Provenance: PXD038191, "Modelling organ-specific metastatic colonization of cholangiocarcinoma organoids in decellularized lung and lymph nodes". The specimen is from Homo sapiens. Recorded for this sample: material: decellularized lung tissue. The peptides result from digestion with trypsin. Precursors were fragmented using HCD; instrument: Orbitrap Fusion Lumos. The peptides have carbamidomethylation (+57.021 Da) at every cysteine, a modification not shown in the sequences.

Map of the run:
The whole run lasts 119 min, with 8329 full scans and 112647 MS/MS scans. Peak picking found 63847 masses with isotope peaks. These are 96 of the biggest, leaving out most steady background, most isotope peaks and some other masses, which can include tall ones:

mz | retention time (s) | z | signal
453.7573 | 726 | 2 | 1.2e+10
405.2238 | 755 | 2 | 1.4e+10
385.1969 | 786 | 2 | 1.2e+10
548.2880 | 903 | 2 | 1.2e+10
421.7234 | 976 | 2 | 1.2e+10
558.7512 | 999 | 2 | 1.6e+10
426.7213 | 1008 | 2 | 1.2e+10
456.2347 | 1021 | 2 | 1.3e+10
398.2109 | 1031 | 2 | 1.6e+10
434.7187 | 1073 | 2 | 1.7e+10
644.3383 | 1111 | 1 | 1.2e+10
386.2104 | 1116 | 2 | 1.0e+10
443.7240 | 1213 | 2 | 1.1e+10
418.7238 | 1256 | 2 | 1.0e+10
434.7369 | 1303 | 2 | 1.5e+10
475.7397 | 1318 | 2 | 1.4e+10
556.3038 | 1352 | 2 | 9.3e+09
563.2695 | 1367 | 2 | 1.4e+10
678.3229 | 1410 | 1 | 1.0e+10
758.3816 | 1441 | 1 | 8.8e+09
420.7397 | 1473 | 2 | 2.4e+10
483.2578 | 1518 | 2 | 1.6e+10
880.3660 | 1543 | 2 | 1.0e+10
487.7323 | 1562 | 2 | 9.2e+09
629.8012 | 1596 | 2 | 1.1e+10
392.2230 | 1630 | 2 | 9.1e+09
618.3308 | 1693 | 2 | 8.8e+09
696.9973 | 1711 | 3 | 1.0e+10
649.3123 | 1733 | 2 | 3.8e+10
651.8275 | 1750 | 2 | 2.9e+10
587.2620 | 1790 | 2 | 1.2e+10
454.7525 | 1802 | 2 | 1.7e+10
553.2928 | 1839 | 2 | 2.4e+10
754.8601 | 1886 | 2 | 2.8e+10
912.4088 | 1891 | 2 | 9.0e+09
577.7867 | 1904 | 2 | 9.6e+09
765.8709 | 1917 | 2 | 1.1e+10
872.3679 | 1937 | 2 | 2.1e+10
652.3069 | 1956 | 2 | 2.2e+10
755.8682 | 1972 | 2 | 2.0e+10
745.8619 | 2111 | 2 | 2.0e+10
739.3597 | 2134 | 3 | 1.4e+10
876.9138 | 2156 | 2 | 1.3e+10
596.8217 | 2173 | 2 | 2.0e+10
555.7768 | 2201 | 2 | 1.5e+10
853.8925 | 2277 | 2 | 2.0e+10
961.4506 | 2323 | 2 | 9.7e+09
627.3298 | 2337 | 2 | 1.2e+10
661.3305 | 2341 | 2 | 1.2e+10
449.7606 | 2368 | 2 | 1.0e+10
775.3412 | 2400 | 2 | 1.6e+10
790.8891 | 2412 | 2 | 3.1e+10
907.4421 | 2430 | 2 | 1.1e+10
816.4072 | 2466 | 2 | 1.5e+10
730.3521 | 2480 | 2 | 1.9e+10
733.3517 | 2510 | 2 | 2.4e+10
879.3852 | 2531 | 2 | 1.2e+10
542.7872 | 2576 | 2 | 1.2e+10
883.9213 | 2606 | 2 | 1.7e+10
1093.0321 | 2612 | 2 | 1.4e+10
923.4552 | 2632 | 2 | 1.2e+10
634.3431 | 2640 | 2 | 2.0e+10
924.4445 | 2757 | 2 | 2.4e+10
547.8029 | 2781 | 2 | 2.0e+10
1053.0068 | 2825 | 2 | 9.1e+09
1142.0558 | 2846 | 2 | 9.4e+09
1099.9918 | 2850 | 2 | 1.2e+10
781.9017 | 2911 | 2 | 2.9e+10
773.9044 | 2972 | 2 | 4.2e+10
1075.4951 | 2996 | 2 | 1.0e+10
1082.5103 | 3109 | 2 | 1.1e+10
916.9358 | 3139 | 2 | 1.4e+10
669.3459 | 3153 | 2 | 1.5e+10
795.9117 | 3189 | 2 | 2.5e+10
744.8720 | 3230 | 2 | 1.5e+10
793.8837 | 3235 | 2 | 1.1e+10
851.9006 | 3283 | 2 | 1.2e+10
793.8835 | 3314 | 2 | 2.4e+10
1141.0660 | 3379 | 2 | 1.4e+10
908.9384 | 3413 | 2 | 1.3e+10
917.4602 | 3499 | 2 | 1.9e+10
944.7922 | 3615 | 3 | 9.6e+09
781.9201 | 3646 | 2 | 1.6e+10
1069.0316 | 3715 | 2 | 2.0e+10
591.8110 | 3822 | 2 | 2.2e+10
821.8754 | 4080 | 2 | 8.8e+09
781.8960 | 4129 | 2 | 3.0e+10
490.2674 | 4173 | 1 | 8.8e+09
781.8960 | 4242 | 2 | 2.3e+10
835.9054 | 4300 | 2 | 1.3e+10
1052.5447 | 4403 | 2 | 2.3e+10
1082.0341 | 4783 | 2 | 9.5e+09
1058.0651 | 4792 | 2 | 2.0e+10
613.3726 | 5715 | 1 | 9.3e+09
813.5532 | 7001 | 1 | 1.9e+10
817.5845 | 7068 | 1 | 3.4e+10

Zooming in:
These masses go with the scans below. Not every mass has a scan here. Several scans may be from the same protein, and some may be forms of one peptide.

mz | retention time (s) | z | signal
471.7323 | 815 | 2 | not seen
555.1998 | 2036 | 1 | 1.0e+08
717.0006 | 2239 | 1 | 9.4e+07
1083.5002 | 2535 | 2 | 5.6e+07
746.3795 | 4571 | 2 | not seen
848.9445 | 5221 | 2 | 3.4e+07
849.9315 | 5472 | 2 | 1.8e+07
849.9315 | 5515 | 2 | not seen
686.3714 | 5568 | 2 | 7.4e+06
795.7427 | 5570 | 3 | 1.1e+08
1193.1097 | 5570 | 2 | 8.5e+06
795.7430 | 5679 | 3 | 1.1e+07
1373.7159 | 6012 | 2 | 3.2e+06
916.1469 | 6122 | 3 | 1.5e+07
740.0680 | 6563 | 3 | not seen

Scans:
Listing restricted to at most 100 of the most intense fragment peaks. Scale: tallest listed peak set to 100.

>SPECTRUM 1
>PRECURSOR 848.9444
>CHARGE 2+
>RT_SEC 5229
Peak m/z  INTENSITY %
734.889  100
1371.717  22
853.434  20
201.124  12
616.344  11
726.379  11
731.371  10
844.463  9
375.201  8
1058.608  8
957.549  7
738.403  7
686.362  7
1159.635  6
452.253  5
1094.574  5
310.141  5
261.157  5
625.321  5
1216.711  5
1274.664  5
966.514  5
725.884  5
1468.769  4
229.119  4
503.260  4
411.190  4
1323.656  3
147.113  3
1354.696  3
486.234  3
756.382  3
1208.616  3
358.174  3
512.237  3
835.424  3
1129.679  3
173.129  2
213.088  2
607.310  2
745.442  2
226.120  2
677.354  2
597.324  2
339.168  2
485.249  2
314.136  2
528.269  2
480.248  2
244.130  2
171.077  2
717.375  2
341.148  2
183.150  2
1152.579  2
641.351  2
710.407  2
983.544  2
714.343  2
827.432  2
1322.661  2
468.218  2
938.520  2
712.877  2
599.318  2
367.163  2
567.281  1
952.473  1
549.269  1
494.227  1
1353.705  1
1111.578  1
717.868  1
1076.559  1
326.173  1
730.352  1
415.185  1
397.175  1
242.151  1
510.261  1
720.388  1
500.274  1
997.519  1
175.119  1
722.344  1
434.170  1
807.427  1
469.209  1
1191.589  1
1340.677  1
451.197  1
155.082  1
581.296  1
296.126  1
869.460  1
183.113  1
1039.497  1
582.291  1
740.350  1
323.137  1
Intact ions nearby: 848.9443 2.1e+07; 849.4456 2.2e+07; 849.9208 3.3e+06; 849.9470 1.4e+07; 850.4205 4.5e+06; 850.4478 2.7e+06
Possible peptides:
1) DLPPDTTLLDLQNNK (confidence 99%)
Assigned peaks: 147.113 -> y_1; 261.157 -> y_2; 375.201 -> y_3; 503.260 -> y_4; 616.344 -> y_5; 731.371 -> y_6; 844.463 -> y_7; 957.549 -> y_8; 1159.635 -> y_10; 1274.664 -> y_11; 1371.717 -> y_12; 686.362 -> y_12^2; 1468.769 -> y_13; 734.889 -> y_13^2; 229.119 -> b_2; 326.173 -> b_3; 740.350 -> b_7; 853.434 -> b_8; 966.514 -> b_9; 244.130 -> y_2-NH3; 358.174 -> y_3-NH3; 485.249 -> y_4-H2O; 486.234 -> y_4-NH3; 599.318 -> y_5-NH3; 714.343 -> y_6-NH3; 827.432 -> y_7-NH3; 1353.705 -> y_12-H2O; 1354.696 -> y_12-NH3; 677.354 -> y_12-H2O^2; 725.884 -> y_13-H2O^2; 726.379 -> y_13-NH3^2; 722.344 -> b_7-H2O; 835.424 -> b_8-H2O; 201.124 -> a_2; 938.520 -> a_9; 213.088 -> int PD; 242.151 -> int LQ; 296.126 -> int PDT-H2O; 310.141 -> int PPD; 314.136 -> int PDT; 411.190 -> int PPDT; 415.185 -> int PDTT; 512.237 -> int PPDTT; 528.269 -> int PDTTL; 625.321 -> int PPDTTL; 641.351 -> int PDTTLL

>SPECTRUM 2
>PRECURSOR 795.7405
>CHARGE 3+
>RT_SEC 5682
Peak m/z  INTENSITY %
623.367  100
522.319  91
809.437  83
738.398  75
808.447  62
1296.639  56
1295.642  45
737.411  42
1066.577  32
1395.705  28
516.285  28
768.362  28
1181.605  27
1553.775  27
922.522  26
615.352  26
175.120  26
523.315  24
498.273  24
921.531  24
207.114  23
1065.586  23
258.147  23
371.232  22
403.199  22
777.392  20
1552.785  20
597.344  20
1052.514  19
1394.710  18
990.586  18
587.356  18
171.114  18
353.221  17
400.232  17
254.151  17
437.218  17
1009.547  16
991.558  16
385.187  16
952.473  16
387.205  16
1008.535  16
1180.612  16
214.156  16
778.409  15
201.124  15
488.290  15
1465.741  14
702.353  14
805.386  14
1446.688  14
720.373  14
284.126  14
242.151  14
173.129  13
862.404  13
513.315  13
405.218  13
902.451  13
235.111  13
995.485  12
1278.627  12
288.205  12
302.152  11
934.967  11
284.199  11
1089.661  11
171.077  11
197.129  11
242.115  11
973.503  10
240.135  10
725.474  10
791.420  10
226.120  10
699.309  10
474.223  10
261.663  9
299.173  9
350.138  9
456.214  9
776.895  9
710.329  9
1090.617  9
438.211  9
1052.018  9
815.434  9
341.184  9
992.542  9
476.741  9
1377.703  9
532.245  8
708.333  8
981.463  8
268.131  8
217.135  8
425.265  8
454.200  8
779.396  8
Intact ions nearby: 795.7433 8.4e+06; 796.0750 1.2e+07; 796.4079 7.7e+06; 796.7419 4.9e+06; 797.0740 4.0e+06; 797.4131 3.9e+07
Possible peptides:
1) LGLSFN[Deamidated]SISAVDN[Deamidated]GSLANTPHLR (confidence 60%)
2) LGLSFN[Deamidated]SISAVDNGSLAN[Deamidated]TPHLR (confidence 35%)
Assigned peaks for the leading candidate: 175.120 -> y_1; 288.205 -> y_2; 425.265 -> y_3; 522.319 -> y_4; 261.663 -> y_4^2; 623.367 -> y_5; 737.411 -> y_6; 808.447 -> y_7; 921.531 -> y_8; 1065.586 -> y_10; 1180.612 -> y_11; 1295.642 -> y_12; 1394.710 -> y_13; 1465.741 -> y_14; 1552.785 -> y_15; 776.895 -> y_15^2; 171.114 -> b_2; 284.199 -> b_3; 371.232 -> b_4; 791.420 -> y_7-NH3; 1278.627 -> y_12-NH3; 353.221 -> b_4-H2O; 702.353 -> b_7-H2O; 815.434 -> b_8-H2O; 973.503 -> b_10-H2O; 1446.688 -> b_15-H2O; 240.135 -> int GLS-H2O; 258.147 -> int GLS; 299.173 -> int LAN; 350.138 -> int SFN[Deamidated]; 405.218 -> int GLSF; 1296.639 -> y_12 13C; 1395.705 -> y_13 13C

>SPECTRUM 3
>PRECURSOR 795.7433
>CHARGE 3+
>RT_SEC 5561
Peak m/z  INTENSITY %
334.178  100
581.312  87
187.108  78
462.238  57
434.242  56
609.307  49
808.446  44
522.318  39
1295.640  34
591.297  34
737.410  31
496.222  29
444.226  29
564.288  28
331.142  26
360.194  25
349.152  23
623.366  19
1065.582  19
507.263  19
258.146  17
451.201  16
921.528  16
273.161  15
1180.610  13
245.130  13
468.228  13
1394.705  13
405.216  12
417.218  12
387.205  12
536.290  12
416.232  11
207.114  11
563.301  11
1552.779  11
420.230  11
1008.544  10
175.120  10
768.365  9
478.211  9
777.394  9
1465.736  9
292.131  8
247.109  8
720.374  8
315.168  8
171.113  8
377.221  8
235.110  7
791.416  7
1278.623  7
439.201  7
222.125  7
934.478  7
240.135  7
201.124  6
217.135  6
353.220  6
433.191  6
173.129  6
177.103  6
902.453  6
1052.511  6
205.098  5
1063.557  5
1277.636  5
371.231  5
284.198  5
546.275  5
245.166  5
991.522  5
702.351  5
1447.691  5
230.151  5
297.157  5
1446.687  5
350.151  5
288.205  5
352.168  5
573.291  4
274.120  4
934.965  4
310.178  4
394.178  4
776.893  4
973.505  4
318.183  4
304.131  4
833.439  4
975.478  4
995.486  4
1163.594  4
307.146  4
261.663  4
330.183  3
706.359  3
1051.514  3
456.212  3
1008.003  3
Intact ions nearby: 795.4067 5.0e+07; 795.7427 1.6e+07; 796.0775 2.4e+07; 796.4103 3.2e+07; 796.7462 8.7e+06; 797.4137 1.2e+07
Possible peptides:
1) LGLSFN[Deamidated]SISAVDN[Deamidated]GSLANTPHLR (confidence 95%)
Assigned peaks: 175.120 -> y_1; 288.205 -> y_2; 522.318 -> y_4; 261.663 -> y_4^2; 623.366 -> y_5; 737.410 -> y_6; 808.446 -> y_7; 921.528 -> y_8; 1065.582 -> y_10; 1180.610 -> y_11; 1295.640 -> y_12; 1394.705 -> y_13; 1465.736 -> y_14; 1552.779 -> y_15; 776.893 -> y_15^2; 1008.003 -> y_19^2; 1051.514 -> y_20^2; 171.113 -> b_2; 284.198 -> b_3; 371.231 -> b_4; 833.439 -> b_8; 991.522 -> b_10; 791.416 -> y_7-NH3; 1163.594 -> y_11-NH3; 1277.636 -> y_12-H2O; 1278.623 -> y_12-NH3; 353.220 -> b_4-H2O; 702.351 -> b_7-H2O; 973.505 -> b_10-H2O; 1446.687 -> b_15-H2O; 240.135 -> int GLS-H2O; 258.146 -> int GLS; 405.216 -> int GLSF; 1447.691 -> b_15-H2O 13C

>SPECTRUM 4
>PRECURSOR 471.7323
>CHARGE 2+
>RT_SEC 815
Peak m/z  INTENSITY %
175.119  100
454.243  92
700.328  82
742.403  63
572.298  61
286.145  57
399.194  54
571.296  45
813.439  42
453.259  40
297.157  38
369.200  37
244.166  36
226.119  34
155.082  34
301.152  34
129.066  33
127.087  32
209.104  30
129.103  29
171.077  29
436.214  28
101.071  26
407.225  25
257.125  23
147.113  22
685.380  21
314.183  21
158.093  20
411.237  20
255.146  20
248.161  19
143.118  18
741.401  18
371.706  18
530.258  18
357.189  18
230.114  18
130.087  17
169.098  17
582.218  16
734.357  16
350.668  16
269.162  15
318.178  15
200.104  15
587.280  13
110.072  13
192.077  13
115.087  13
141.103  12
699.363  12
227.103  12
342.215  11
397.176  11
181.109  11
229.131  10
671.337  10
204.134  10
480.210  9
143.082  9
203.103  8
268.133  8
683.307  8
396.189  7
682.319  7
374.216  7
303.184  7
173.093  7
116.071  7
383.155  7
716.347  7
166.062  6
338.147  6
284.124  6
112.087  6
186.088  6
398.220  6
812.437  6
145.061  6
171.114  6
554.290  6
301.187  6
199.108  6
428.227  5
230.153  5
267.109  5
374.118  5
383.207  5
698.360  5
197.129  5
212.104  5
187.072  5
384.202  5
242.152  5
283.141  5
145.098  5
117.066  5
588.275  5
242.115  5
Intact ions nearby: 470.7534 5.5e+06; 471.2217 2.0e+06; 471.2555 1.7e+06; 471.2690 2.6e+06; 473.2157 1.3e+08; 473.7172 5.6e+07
Possible peptides:
1) AHEN[Deamidated]EITK (confidence 85%)
Assigned peaks: 147.113 -> y_1; 248.161 -> y_2; 734.357 -> y_6; 436.214 -> y_7^2; 209.104 -> b_2; 338.147 -> b_3; 582.218 -> b_5; 129.103 -> y_1-H2O; 130.087 -> y_1-NH3; 230.153 -> y_2-H2O; 716.347 -> y_6-H2O; 181.109 -> a_2; 110.072 -> H immonium

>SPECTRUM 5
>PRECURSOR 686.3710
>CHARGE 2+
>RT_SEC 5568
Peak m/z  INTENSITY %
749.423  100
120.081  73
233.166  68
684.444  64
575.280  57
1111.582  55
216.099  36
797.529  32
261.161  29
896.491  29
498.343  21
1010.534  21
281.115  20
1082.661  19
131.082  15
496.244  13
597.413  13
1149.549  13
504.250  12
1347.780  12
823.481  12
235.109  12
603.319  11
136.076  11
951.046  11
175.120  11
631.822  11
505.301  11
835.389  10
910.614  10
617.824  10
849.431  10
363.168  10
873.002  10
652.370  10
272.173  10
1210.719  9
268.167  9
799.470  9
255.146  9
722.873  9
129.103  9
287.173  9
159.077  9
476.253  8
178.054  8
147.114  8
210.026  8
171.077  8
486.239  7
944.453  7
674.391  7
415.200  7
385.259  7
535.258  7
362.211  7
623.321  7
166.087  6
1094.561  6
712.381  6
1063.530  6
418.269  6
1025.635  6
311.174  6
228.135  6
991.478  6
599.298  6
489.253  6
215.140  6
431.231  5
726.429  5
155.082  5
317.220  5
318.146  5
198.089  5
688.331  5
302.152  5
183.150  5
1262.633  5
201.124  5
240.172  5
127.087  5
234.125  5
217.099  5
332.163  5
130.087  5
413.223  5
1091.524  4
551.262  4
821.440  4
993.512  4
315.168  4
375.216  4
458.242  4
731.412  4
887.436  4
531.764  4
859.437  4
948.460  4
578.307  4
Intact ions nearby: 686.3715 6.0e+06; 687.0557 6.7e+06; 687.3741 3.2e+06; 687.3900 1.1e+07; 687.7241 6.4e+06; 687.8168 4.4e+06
Possible peptides:
1) FLTNFPFSTAVK (confidence 99%)
Assigned peaks: 147.114 -> y_1; 317.220 -> y_3; 418.269 -> y_4; 505.301 -> y_5; 652.370 -> y_6; 749.423 -> y_7; 375.216 -> y_7^2; 896.491 -> y_8; 1010.534 -> y_9; 1111.582 -> y_10; 261.161 -> b_2; 362.211 -> b_3; 476.253 -> b_4; 623.321 -> b_5; 129.103 -> y_1-H2O; 130.087 -> y_1-NH3; 731.412 -> y_7-H2O; 993.512 -> y_9-NH3; 1094.561 -> y_10-NH3; 458.242 -> b_4-H2O; 849.431 -> b_7-H2O; 233.166 -> a_2; 332.163 -> int PFS; 363.168 -> int TNF; 504.250 -> int PFSTA; 603.319 -> int PFSTAV; 120.081 -> F immonium

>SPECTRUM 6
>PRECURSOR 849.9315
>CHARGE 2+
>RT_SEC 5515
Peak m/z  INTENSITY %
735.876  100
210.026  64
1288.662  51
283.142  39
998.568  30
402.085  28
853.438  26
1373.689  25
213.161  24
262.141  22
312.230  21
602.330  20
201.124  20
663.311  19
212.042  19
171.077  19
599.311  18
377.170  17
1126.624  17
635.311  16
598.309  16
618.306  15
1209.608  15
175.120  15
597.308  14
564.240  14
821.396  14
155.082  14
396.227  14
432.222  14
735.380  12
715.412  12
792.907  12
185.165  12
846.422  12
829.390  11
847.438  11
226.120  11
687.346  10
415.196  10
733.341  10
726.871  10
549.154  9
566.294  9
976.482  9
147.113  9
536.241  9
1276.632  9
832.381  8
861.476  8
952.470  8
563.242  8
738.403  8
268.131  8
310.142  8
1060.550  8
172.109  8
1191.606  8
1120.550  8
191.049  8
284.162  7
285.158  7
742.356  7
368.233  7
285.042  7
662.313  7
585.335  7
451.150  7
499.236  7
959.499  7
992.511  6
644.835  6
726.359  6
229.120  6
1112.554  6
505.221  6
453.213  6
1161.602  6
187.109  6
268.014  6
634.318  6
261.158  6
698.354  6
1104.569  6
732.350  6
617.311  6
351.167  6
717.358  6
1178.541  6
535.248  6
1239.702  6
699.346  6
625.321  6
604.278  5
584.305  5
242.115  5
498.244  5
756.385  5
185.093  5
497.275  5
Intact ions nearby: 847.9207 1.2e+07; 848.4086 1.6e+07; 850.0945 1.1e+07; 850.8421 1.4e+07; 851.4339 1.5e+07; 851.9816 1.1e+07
Relative to scan 1, the neutral mass is about 1.97 Da heavier. Recurring here: that scan's b_2, b_8 and y_1. Moved by the same mass: that scan's y_3 to 377.170, y_5 to 618.306, y_6 to 733.341, y_7 to 846.422, y_10 to 1161.602.
Possible peptides:
1) DLPPDTTLLDLQN[Deamidated]N[Deamidated]K (confidence 98%)
Assigned peaks: 147.113 -> y_1; 262.141 -> y_2; 377.170 -> y_3; 505.221 -> y_4; 618.306 -> y_5; 733.341 -> y_6; 846.422 -> y_7; 959.499 -> y_8; 1060.550 -> y_9; 1161.602 -> y_10; 1276.632 -> y_11; 1373.689 -> y_12; 687.346 -> y_12^2; 735.876 -> y_13^2; 229.120 -> b_2; 853.438 -> b_8; 829.390 -> y_7-NH3; 415.196 -> y_7-NH3^2; 726.871 -> y_13-H2O^2; 201.124 -> a_2; 310.142 -> int PPD; 625.321 -> int PPDTTL

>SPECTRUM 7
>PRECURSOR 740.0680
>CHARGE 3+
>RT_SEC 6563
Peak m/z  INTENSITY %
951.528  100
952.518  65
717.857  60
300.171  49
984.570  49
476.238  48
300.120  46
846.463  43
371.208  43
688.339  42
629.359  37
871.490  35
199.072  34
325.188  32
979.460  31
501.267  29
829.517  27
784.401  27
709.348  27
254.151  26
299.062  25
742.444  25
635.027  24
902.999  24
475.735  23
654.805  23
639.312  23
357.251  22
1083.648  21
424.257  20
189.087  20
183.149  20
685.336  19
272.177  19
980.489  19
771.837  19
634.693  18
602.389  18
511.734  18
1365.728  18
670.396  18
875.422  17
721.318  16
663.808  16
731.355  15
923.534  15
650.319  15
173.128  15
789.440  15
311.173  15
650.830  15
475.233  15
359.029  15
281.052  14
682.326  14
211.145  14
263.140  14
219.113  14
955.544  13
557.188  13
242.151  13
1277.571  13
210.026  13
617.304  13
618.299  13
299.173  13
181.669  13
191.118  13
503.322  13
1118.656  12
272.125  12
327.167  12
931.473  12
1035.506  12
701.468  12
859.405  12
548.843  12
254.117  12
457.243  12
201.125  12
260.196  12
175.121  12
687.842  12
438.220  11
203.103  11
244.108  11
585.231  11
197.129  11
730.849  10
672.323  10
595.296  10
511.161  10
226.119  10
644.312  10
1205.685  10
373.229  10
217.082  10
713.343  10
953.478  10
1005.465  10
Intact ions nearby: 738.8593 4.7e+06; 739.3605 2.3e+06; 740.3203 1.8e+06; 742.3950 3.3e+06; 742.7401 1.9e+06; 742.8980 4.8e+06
Possible peptides:
1) VTFN[Deamidated]GLNQM[Oxidation]IVIELGTNPLK (confidence 70%)
2) VTFNGLN[Deamidated]QM[Oxidation]IVIELGTNPLK (confidence 10%)
Assigned peaks for the leading candidate: 260.196 -> y_2; 357.251 -> y_3; 629.359 -> y_6; 742.444 -> y_7; 871.490 -> y_8; 984.570 -> y_9; 1083.648 -> y_10; 201.125 -> b_2; 875.422 -> b_8; 173.128 -> a_2

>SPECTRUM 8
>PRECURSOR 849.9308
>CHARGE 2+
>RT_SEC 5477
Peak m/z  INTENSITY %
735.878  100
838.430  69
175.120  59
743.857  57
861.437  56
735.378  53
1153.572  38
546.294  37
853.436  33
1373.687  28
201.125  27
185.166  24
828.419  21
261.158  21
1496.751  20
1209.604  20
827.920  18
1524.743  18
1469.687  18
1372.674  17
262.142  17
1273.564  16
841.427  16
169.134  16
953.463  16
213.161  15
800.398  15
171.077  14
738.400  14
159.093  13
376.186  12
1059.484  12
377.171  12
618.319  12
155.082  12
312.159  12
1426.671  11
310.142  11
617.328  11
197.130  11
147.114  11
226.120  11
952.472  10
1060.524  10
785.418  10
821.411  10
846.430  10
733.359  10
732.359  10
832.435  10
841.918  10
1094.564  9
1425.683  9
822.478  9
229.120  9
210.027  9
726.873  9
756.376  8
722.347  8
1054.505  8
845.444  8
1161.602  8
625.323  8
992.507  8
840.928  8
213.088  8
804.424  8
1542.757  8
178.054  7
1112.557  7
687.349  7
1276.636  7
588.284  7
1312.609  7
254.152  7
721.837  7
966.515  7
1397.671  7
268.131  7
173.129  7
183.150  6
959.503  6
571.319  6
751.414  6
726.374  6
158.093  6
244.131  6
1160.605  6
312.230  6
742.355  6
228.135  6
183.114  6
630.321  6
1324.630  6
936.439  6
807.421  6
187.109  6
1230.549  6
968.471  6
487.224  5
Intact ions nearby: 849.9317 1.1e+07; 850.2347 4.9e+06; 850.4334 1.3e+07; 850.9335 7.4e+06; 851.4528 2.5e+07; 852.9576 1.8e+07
Possible peptides:
1) DLPPDTTLLDLQ[Deamidated]N[Deamidated]NK (confidence 40%)
2) DLPPDTTLLDLQN[Deamidated]N[Deamidated]K (confidence 25%)
3) DLPPDTTLLDLQ[Deamidated]NN[Deamidated]K (confidence 15%)
Assigned peaks for the leading candidate: 147.114 -> y_1; 261.158 -> y_2; 376.186 -> y_3; 618.319 -> y_5; 846.430 -> y_7; 959.503 -> y_8; 1161.602 -> y_10; 1276.636 -> y_11; 1373.687 -> y_12; 687.349 -> y_12^2; 735.878 -> y_13^2; 229.120 -> b_2; 853.436 -> b_8; 966.515 -> b_9; 244.131 -> y_2-NH3; 828.419 -> y_7-H2O; 726.873 -> y_13-H2O^2; 722.347 -> b_7-H2O; 201.125 -> a_2; 840.928 -> precursor-H2O^2; 841.427 -> precursor-NH3^2; 310.142 -> int PPD; 625.323 -> int PPDTTL

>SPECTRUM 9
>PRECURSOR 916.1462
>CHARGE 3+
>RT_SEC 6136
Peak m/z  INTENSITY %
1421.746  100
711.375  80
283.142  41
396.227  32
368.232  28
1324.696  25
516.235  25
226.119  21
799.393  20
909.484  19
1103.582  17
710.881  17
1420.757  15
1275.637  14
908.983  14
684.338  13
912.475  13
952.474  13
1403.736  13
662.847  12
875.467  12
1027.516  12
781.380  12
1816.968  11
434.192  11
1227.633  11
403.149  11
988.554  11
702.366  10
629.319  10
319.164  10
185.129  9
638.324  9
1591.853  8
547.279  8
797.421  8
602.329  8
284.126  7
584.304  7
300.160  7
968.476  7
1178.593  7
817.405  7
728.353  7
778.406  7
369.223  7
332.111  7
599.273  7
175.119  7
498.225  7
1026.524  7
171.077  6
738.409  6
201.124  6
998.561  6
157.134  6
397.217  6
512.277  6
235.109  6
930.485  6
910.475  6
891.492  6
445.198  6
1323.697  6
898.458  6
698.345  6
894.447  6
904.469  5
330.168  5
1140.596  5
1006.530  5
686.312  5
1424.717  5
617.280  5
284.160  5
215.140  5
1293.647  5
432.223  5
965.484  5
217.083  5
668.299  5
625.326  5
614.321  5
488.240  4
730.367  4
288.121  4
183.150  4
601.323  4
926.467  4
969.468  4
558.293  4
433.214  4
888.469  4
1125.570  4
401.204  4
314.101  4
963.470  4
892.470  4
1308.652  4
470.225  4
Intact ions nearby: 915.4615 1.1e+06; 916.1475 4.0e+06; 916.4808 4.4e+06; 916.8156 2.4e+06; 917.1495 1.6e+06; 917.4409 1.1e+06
Possible peptides:
1) IADTN[Deamidated]ITSIPQGLPPSLTELHLDGN[Deamidated]K (confidence 99%)
Assigned peaks: 319.164 -> y_3; 434.192 -> y_4; 547.279 -> y_5; 684.338 -> y_6; 797.421 -> y_7; 926.467 -> y_8; 1027.516 -> y_9; 1140.596 -> y_10; 1227.633 -> y_11; 614.321 -> y_11^2; 1324.696 -> y_12; 662.847 -> y_12^2; 1421.746 -> y_13; 711.375 -> y_13^2; 1591.853 -> y_15; 1816.968 -> y_17; 908.983 -> y_17^2; 185.129 -> b_2; 300.160 -> b_3; 401.204 -> b_4; 516.235 -> b_5; 629.319 -> b_6; 730.367 -> b_7; 817.405 -> b_8; 930.485 -> b_9; 1403.736 -> y_13-H2O; 702.366 -> y_13-H2O^2; 1308.652 -> y_25-NH3^2; 498.225 -> b_5-H2O; 799.393 -> b_8-H2O; 912.475 -> b_9-H2O; 157.134 -> a_2; 488.240 -> a_5; 601.323 -> a_6; 910.475 -> precursor-NH3^3; 201.124 -> int SI; 215.140 -> int IT; 217.083 -> int DT; 226.119 -> int PQ; 283.142 -> int PQG; 288.121 -> int ADT; 314.101 -> int DTN[Deamidated]-H2O; 330.168 -> int TN[Deamidated]I; 332.111 -> int DTN[Deamidated]; 396.227 -> int IPQG; 403.149 -> int ADTN[Deamidated]; 445.198 -> int DTN[Deamidated]I; 625.326 -> int PPSLTE; 909.484 -> y_17^2 13C

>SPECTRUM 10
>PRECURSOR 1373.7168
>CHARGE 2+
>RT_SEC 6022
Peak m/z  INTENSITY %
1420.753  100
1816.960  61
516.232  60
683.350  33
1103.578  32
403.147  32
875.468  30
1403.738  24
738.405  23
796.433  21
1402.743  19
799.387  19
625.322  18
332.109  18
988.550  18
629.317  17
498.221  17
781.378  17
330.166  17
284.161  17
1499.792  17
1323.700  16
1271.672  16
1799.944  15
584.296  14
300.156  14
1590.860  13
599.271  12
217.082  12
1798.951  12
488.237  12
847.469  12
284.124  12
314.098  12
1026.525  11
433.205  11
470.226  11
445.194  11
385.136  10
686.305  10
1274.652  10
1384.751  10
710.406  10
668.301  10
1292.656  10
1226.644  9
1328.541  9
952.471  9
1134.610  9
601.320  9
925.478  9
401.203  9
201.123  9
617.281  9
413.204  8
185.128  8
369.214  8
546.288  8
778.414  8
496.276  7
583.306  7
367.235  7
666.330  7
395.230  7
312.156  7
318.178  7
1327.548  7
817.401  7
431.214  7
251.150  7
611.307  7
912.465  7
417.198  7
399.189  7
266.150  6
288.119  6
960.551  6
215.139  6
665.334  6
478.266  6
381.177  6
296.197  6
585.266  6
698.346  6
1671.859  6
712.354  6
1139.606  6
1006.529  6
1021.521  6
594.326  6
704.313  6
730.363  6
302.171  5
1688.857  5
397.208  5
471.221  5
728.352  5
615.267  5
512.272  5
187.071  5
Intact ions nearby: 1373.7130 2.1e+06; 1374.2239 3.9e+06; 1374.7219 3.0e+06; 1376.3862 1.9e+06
The same neutral mass as scan 9, in a different charge state, but 2 min earlier. A modification may sit on another residue here, which would move the fragments between the two sites. Shared peaks include scan 9's b_2, b_3, b_4, b_5, b_6, b_7, b_8 and y_17.
Possible peptides:
1) IADTN[Deamidated]ITSIPQ[Deamidated]GLPPSLTELHLDGNK (confidence 99%)
Assigned peaks: 318.178 -> y_3; 433.205 -> y_4; 546.288 -> y_5; 683.350 -> y_6; 796.433 -> y_7; 925.478 -> y_8; 1026.525 -> y_9; 1139.606 -> y_10; 1226.644 -> y_11; 1323.700 -> y_12; 1420.753 -> y_13; 1590.860 -> y_15; 1816.960 -> y_17; 185.128 -> b_2; 300.156 -> b_3; 401.203 -> b_4; 516.232 -> b_5; 629.317 -> b_6; 730.363 -> b_7; 817.401 -> b_8; 665.334 -> y_6-H2O; 666.330 -> y_6-NH3; 778.414 -> y_7-H2O; 1402.743 -> y_13-H2O; 1798.951 -> y_17-H2O; 1799.944 -> y_17-NH3; 498.221 -> b_5-H2O; 611.307 -> b_6-H2O; 712.354 -> b_7-H2O; 799.387 -> b_8-H2O; 912.465 -> b_9-H2O; 488.237 -> a_5; 601.320 -> a_6; 187.071 -> int AD; 201.123 -> int SI; 215.139 -> int IT; 217.082 -> int DT; 251.150 -> int LH; 284.124 -> int PQ[Deamidated]G; 284.161 -> int ITS-H2O; 288.119 -> int ADT; 302.171 -> int ITS; 312.156 -> int TN[Deamidated]I-H2O; 314.098 -> int DTN[Deamidated]-H2O; 330.166 -> int TN[Deamidated]I; 332.109 -> int DTN[Deamidated]; 395.230 -> int LPPS; 397.208 -> int IPQ[Deamidated]G; 403.147 -> int ADTN[Deamidated]; 417.198 -> int N[Deamidated]ITS; 431.214 -> int TN[Deamidated]IT; 445.194 -> int DTN[Deamidated]I; 496.276 -> int PPSLT; 625.322 -> int PPSLTE; 1403.738 -> y_13-H2O 13C

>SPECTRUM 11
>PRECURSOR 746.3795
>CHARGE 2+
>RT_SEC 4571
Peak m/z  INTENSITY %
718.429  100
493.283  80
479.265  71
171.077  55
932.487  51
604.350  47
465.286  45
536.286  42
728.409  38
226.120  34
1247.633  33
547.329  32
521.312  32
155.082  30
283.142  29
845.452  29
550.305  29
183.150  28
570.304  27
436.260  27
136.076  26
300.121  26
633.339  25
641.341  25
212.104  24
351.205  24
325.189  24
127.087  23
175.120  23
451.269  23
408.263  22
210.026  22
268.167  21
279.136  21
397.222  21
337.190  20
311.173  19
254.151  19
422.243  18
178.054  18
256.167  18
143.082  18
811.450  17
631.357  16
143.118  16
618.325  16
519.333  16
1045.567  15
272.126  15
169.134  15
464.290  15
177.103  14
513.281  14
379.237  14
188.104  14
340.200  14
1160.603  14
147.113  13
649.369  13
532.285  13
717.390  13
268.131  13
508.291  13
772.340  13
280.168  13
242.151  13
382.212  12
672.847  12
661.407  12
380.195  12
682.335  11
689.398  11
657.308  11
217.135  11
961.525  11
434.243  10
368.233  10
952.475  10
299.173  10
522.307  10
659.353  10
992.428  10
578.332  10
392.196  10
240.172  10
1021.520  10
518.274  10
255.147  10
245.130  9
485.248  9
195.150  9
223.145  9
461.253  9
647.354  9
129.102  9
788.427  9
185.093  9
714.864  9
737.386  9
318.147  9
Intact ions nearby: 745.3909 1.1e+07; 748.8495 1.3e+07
Possible peptides:
1) FPSN[Deamidated]LSGAVGEAVSR (confidence 90%)
Assigned peaks: 175.120 -> y_1; 618.325 -> y_6; 717.390 -> y_7; 788.427 -> y_8; 845.452 -> y_9; 932.487 -> y_10; 1045.567 -> y_11; 1160.603 -> y_12; 1247.633 -> y_13; 672.847 -> y_14^2; 245.130 -> b_2; 217.135 -> a_2; 737.386 -> precursor-H2O^2

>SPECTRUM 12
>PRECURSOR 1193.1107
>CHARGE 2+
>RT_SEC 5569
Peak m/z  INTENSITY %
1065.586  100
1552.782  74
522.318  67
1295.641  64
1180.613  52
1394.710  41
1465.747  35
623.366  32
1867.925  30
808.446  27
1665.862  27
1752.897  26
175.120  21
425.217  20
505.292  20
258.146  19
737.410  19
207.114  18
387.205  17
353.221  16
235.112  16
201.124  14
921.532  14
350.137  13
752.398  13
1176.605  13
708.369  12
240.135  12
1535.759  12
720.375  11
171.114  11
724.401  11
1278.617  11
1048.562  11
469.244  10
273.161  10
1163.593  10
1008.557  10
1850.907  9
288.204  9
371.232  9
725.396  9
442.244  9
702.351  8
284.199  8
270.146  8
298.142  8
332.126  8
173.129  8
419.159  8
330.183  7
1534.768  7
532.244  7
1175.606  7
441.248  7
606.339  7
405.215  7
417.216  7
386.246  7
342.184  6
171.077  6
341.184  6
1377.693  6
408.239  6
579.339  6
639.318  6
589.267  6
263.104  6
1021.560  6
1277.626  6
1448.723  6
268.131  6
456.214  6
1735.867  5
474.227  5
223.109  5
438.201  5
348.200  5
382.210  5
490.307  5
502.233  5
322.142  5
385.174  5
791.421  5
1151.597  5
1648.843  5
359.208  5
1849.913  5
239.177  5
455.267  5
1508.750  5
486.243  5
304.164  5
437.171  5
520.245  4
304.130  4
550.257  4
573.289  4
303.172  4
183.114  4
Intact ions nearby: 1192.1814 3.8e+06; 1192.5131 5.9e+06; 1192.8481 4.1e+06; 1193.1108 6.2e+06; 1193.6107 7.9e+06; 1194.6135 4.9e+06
The same neutral mass as scan 3, at another charge and at about the same time. The peaks in common include that scan's y_7, y_8, y_10, y_11, y_12, y_13, y_14 and y_15.
Possible peptides:
1) LGLSFN[Deamidated]SISAVDN[Deamidated]GSLANTPHLR (confidence 99%)
Assigned peaks: 175.120 -> y_1; 288.204 -> y_2; 522.318 -> y_4; 623.366 -> y_5; 737.410 -> y_6; 808.446 -> y_7; 921.532 -> y_8; 1008.557 -> y_9; 1065.586 -> y_10; 1180.613 -> y_11; 1295.641 -> y_12; 1394.710 -> y_13; 1465.747 -> y_14; 1552.782 -> y_15; 1665.862 -> y_16; 1752.897 -> y_17; 1867.925 -> y_18; 171.114 -> b_2; 284.199 -> b_3; 371.232 -> b_4; 408.239 -> y_3-NH3; 505.292 -> y_4-NH3; 606.339 -> y_5-NH3; 791.421 -> y_7-NH3; 1048.562 -> y_10-NH3; 1163.593 -> y_11-NH3; 1277.626 -> y_12-H2O; 1278.617 -> y_12-NH3; 639.318 -> y_12-H2O^2; 1377.693 -> y_13-NH3; 1448.723 -> y_14-NH3; 1534.768 -> y_15-H2O; 1535.759 -> y_15-NH3; 1648.843 -> y_16-NH3; 1735.867 -> y_17-NH3; 1849.913 -> y_18-H2O; 1850.907 -> y_18-NH3; 353.221 -> b_4-H2O; 702.351 -> b_7-H2O; 173.129 -> int LS-CO; 183.114 -> int LS-H2O; 201.124 -> int LS; 240.135 -> int GLS-H2O; 258.146 -> int GLS; 263.104 -> int FN[Deamidated]; 332.126 -> int SFN[Deamidated]-H2O; 350.137 -> int SFN[Deamidated]; 405.215 -> int GLSF; 437.171 -> int SFN[Deamidated]S

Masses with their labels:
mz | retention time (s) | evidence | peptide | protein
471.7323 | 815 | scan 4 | AHEN[Deamidated]EITK | DCN
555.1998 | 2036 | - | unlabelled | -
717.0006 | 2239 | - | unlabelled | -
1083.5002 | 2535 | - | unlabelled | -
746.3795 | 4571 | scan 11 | FPSN[Deamidated]LSGAVGEAVSR | CHST7
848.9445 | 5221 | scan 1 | DLPPDTTLLDLQNNK | DCN
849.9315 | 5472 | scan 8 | DLPPDTTLLDLQ[Deamidated]N[Deamidated]NK (site uncertain) | DCN
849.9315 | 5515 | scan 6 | DLPPDTTLLDLQN[Deamidated]N[Deamidated]K | DCN
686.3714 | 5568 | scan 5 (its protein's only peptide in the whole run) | FLTNFPFSTAVK | PRSS35 (rests on one peptide)
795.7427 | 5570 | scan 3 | LGLSFN[Deamidated]SISAVDN[Deamidated]GSLANTPHLR | DCN
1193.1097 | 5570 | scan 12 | LGLSFN[Deamidated]SISAVDN[Deamidated]GSLANTPHLR | DCN
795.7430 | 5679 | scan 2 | LGLSFN[Deamidated]SISAVDN[Deamidated]GSLANTPHLR (site uncertain) | DCN
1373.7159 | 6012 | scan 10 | IADTN[Deamidated]ITSIPQ[Deamidated]GLPPSLTELHLDGNK | DCN
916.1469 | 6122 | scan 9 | IADTN[Deamidated]ITSIPQGLPPSLTELHLDGN[Deamidated]K | DCN
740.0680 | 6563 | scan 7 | VTFN[Deamidated]GLNQM[Oxidation]IVIELGTNPLK (uncertain) | DCN, if the peptide is right

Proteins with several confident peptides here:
- Scans 1, 2, 3, 4, 6, 8, 9, 10 and 12: 4 peptides of Decorin (DCN, P07585). These scans cover residues 78-92, 157-164, 207-232 and 250-272 of its 359 residues. Scan 7 may belong here too.